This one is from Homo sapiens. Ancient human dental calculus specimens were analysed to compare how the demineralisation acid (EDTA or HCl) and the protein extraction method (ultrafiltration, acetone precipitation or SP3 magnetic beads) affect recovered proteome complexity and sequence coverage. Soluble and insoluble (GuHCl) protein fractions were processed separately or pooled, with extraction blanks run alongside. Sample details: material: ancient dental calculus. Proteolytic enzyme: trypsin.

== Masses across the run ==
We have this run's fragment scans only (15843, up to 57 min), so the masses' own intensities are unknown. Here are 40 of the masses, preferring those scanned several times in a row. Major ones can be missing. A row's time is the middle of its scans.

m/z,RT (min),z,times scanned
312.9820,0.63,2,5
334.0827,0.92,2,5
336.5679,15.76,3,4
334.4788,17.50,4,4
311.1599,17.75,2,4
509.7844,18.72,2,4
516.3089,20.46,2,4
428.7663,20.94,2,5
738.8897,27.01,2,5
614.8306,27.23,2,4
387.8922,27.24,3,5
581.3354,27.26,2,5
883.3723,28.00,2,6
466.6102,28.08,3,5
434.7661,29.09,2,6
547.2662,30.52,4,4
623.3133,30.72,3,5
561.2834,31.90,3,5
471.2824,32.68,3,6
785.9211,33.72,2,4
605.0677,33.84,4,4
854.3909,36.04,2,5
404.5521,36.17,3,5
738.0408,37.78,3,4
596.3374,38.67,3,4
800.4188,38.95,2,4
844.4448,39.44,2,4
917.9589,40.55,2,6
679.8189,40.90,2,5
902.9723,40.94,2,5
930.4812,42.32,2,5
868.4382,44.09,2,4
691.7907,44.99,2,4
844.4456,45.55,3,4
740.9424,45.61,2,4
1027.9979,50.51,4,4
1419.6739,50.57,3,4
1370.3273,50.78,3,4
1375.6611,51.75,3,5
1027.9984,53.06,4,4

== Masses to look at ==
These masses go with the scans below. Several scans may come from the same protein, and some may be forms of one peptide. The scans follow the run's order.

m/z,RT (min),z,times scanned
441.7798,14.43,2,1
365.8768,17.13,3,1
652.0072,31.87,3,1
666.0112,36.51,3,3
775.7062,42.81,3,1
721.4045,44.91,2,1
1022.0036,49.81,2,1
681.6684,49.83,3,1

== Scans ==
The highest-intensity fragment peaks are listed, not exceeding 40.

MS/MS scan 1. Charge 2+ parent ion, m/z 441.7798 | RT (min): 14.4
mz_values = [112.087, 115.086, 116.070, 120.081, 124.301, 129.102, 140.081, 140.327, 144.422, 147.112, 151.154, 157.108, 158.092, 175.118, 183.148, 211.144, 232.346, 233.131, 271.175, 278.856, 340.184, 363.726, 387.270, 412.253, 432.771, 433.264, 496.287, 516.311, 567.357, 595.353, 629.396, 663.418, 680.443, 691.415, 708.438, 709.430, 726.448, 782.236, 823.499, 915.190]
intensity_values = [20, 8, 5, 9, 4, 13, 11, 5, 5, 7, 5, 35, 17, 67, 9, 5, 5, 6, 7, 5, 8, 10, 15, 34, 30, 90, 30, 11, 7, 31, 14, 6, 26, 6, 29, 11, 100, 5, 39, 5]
Possible peptides:
1. RPLQ[Deamidated]VLR (99%)
Protein: Cystatin-S (CST4, P01036)
Ions assigned: 175.118 y1 +R, 387.270 y3 +VL, 516.311 y4 +Q[Deamidated], 629.396 y5 +L, 726.448 y6 +P, 363.726 y6²⁺, 496.287 b4, 595.353 b5 +V, 708.438 b6 +L, 157.108 y1-H2O, 158.092 y1-NH3, 271.175 y2-NH3, 691.415 b6-NH3, 567.357 a5, 680.443 a6, 432.771 precursor-H2O²⁺, 433.264 precursor-NH3²⁺, 183.148 int. PL-CO, 211.144 int. PL, 340.184 int. PLQ[Deamidated], 112.087 imm. R-NH3

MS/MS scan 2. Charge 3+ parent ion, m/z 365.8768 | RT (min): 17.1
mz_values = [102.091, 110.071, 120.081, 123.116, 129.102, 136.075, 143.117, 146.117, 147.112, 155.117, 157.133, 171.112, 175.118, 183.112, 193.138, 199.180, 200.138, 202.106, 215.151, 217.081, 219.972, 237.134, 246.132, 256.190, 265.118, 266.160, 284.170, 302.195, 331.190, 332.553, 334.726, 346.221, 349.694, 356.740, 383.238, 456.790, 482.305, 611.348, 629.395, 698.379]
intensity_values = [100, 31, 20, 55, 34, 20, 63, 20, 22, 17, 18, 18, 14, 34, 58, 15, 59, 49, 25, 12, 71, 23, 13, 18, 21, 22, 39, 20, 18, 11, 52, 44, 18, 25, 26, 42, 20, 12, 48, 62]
Possible peptides:
1. NLAVSQ[Deamidated]VVHK (99%)
Protein: Alpha-1-antichymotrypsin (SERPINA3, P01011)
Ions assigned: 147.112 y1 +K, 284.170 y2 +H, 383.238 y3 +V, 482.305 y4 +V, 611.348 y5 +Q[Deamidated], 698.379 y6 +S, 349.694 y6²⁺, 129.102 y1-H2O, 266.160 y2-H2O, 200.138 a2, 110.071 imm. H

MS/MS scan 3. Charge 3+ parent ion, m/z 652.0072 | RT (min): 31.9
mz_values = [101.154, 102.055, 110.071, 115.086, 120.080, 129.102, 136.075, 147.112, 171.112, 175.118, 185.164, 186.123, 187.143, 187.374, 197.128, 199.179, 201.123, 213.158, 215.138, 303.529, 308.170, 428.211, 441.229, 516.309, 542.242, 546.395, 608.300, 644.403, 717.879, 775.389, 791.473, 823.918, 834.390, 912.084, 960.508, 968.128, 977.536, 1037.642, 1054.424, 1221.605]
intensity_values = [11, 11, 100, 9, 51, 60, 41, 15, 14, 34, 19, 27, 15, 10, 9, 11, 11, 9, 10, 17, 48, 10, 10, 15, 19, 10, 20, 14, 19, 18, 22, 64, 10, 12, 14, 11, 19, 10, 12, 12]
Possible peptides:
1. LGHPDTLN[Deamidated]QGEFKELVR (50%)
2. LGHPDTLNQ[Deamidated]GEFKELVR (45%)
The doubt is over which residue is modified.
Protein: Protein S100-A9 (S100A9, P06702)
Ions assigned (top candidate): 175.118 y1 +R, 516.309 y4 +ELV, 644.403 y5 +K, 791.473 y6 +F, 977.536 y8 +GE, 717.879 y12²⁺, 775.389 y13²⁺ +D, 823.918 y14²⁺ +P, 171.112 b2 +LG, 308.170 b3 +H, 960.508 y8-NH3, 185.164 int. LV-CO, 187.143 int. TL-CO, 197.128 int. TL-H2O, 213.158 int. LV, 215.138 int. TL, 542.242 int. PDTLN[Deamidated], 102.055 imm. E, 110.071 imm. H, 120.080 imm. F

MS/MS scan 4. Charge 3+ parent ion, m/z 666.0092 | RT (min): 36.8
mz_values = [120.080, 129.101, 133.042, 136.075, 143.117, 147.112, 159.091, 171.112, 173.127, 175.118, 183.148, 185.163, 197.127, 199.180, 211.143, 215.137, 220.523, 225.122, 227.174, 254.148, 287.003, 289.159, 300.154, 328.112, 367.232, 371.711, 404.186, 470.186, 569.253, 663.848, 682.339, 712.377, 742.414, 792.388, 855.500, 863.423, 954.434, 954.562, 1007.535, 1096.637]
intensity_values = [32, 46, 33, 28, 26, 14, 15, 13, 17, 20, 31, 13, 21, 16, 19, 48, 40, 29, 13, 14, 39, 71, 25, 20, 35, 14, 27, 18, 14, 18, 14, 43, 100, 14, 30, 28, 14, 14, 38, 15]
Possible peptides:
1. ELGIC[Carbamidomethyl]PDDAAVIPIKN[Deamidated]NR (95%)
Protein: Prolactin-inducible protein (PIP, P12273)
Ions assigned: 175.118 y1 +R, 289.159 y2 +N, 404.186 y3 +N[Deamidated], 742.414 y6 +PIK, 371.711 y6²⁺, 855.500 y7 +I, 954.562 y8 +V, 1096.637 y10 +AA, 663.848 y12²⁺ +DD, 712.377 y13²⁺ +P, 792.388 y14²⁺ +C[Carbamidomethyl], 300.154 b3 +ELG, 225.122 b2-H2O, 215.137 a2, 143.117 int. LG-CO, 171.112 int. LG, 183.148 int. IP-CO, 211.143 int. IP, 328.112 int. PDD, 470.186 int. PDDAA, 569.253 int. PDDAAV, 133.042 imm. C(cam)

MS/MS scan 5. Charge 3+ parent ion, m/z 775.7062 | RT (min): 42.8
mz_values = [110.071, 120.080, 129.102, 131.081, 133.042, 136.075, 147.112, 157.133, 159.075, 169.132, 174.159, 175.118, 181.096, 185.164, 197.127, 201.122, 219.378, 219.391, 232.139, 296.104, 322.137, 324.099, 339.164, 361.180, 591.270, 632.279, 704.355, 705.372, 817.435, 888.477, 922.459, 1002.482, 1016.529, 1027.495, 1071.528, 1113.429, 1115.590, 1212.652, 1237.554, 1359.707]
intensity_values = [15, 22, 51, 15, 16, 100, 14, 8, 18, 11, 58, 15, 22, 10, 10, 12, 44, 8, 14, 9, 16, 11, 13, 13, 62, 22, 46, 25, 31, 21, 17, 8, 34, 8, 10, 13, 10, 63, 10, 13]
Possible peptides:
1. SAYC[Carbamidomethyl]PYSHFPVGAALLTQ[Deamidated]EGR (98%)
Protein: Cytidine deaminase (CDA, P32320)
Ions assigned: 175.118 y1 +R, 232.139 y2 +G, 361.180 y3 +E, 181.096 y3²⁺, 591.270 y5 +TQ[Deamidated], 704.355 y6 +L, 817.435 y7 +L, 888.477 y8 +A, 1016.529 y10 +GA, 1115.590 y11 +V, 1212.652 y12 +P, 1359.707 y13 +F, 922.459 y17²⁺, 1002.482 y18²⁺ +C[Carbamidomethyl], 159.075 b2 +SA, 322.137 b3 +Y, 1113.429 b9, 131.081 a2, 169.132 int. PV-CO, 197.127 int. PV, 296.104 int. YC[Carbamidomethyl]-CO, 324.099 int. YC[Carbamidomethyl], 632.279 int. PYSHF, 110.071 imm. H, 120.080 imm. F, 133.042 imm. C(cam), 136.075 imm. Y

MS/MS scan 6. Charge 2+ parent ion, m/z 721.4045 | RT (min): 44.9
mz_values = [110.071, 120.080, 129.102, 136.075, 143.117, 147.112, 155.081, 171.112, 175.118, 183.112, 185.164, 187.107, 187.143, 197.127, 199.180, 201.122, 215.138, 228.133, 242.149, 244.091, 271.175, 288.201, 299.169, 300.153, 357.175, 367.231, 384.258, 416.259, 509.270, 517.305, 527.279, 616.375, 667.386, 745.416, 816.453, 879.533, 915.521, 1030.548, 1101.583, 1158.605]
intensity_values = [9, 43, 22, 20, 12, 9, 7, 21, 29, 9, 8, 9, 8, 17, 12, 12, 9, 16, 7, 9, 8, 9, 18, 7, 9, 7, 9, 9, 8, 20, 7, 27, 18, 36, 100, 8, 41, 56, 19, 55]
Possible peptides:
1. LGLGADVAQ[Deamidated]VTGALR (99%)
Protein: Matrix metalloproteinase-9 (MMP9, P14780)
Ions assigned: 175.118 y1 +R, 288.201 y2 +L, 416.259 y4 +GA, 517.305 y5 +T, 616.375 y6 +V, 745.416 y7 +Q[Deamidated], 816.453 y8 +A, 915.521 y9 +V, 1030.548 y10 +D, 1101.583 y11 +A, 1158.605 y12 +G, 171.112 b2 +LG, 527.279 b6, 271.175 y2-NH3, 509.270 b6-H2O, 143.117 a2, 183.112 int. VT-H2O, 201.122 int. VT, 228.133 int. GLG, 242.149 int. LGA, 244.091 int. GAD, 299.169 int. GLGA, 300.153 int. VAQ[Deamidated], 357.175 int. LGAD

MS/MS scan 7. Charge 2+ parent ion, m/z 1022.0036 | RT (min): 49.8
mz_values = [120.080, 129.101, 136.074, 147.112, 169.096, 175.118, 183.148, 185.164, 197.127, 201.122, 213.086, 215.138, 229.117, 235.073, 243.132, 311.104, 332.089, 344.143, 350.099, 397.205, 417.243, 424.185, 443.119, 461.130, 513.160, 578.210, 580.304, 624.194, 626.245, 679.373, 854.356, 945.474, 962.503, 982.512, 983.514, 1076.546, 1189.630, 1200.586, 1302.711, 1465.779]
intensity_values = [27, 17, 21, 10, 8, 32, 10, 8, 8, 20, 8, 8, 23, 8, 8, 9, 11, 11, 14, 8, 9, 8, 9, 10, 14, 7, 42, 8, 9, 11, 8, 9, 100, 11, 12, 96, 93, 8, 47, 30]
Possible peptides:
1. VEN[Deamidated]SM[Oxidation]YIINPWVYLER (99%)
Protein: Protein LEG1 homolog (LEG1, Q6P5S2)
Ions assigned: 175.118 y1 +R, 417.243 y3 +LE, 580.304 y4 +Y, 679.373 y5 +V, 962.503 y7 +PW, 1076.546 y8 +N, 1189.630 y9 +I, 1302.711 y10 +I, 1465.779 y11 +Y, 229.117 b2 +VE, 344.143 b3 +N[Deamidated], 578.210 b5 +SM[Oxidation], 854.356 b7 +YI, 945.474 y7-NH3, 201.122 a2, 215.138 int. LE-CO, 235.073 int. SM[Oxidation], 243.132 int. LE, 311.104 int. M[Oxidation]Y, 332.089 int. N[Deamidated]SM[Oxidation]-H2O, 350.099 int. N[Deamidated]SM[Oxidation], 424.185 int. M[Oxidation]YI, 513.160 int. N[Deamidated]SM[Oxidation]Y, 136.074 imm. Y

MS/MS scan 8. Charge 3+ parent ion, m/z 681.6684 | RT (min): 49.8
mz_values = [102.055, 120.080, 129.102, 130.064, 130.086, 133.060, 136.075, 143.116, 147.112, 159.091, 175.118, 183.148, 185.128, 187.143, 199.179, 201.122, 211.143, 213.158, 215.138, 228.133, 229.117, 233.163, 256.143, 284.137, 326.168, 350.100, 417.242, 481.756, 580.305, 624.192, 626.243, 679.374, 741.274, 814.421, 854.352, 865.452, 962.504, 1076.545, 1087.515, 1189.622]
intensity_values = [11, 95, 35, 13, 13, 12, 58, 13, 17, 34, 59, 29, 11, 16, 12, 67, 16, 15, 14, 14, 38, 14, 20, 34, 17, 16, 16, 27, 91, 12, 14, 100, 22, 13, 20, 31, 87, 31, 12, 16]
The same neutral mass as scan 7, at another charge and at about the same time. Shared peaks include scan 7's b7, y1, y3, y4, y5, y7, y8 and y9.
Possible peptides:
1. VEN[Deamidated]SM[Oxidation]YIINPWVYLER (95%)
Protein: Protein LEG1 homolog (LEG1, Q6P5S2)
Ions assigned: 175.118 y1 +R, 417.242 y3 +LE, 580.305 y4 +Y, 679.374 y5 +V, 865.452 y6 +W, 962.504 y7 +P, 481.756 y7²⁺, 1076.545 y8 +N, 1189.622 y9 +I, 229.117 b2 +VE, 741.274 b6, 854.352 b7 +I, 201.122 a2, 228.133 int. IN, 256.143 int. PW-CO, 284.137 int. PW, 350.100 int. N[Deamidated]SM[Oxidation], 102.055 imm. E, 136.075 imm. Y, 159.091 imm. W

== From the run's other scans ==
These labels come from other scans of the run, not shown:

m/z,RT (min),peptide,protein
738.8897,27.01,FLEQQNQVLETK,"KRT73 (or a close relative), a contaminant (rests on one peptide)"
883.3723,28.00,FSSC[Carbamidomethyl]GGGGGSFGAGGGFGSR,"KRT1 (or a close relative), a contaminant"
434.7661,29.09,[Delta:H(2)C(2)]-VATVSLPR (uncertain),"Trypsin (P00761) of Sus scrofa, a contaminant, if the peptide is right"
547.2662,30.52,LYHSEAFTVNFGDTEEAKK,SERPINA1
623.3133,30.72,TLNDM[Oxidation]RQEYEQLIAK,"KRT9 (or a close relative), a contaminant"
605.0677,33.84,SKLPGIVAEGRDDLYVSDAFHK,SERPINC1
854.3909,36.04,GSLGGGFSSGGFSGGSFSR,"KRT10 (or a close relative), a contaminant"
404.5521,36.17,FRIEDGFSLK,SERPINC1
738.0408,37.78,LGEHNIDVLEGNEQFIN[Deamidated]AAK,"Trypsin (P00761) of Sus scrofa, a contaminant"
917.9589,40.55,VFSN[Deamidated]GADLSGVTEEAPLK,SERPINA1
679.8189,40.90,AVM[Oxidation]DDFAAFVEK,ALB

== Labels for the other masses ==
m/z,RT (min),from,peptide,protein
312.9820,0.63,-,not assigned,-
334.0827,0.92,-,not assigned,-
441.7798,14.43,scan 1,RPLQ[Deamidated]VLR,CST4
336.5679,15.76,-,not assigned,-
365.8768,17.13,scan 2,NLAVSQ[Deamidated]VVHK,SERPINA3
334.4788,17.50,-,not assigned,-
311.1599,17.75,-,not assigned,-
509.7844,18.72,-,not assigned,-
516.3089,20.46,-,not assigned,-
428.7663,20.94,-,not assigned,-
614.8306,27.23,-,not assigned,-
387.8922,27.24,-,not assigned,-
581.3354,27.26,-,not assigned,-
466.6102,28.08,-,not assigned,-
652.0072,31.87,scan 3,LGHPDTLN[Deamidated]QGEFKELVR (site uncertain),S100A9
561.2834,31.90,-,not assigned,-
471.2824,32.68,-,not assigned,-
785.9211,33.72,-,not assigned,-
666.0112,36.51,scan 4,ELGIC[Carbamidomethyl]PDDAAVIPIKN[Deamidated]NR,PIP
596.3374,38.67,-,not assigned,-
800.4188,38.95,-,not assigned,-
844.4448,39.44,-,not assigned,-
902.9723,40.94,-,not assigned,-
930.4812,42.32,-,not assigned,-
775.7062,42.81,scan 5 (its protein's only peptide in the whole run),SAYC[Carbamidomethyl]PYSHFPVGAALLTQ[Deamidated]EGR,CDA (rests on one peptide)
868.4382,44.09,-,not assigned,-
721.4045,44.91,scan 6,LGLGADVAQ[Deamidated]VTGALR,MMP9
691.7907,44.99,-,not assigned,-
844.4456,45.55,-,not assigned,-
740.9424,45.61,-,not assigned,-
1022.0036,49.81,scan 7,VEN[Deamidated]SM[Oxidation]YIINPWVYLER,LEG1
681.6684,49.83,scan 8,VEN[Deamidated]SM[Oxidation]YIINPWVYLER,LEG1
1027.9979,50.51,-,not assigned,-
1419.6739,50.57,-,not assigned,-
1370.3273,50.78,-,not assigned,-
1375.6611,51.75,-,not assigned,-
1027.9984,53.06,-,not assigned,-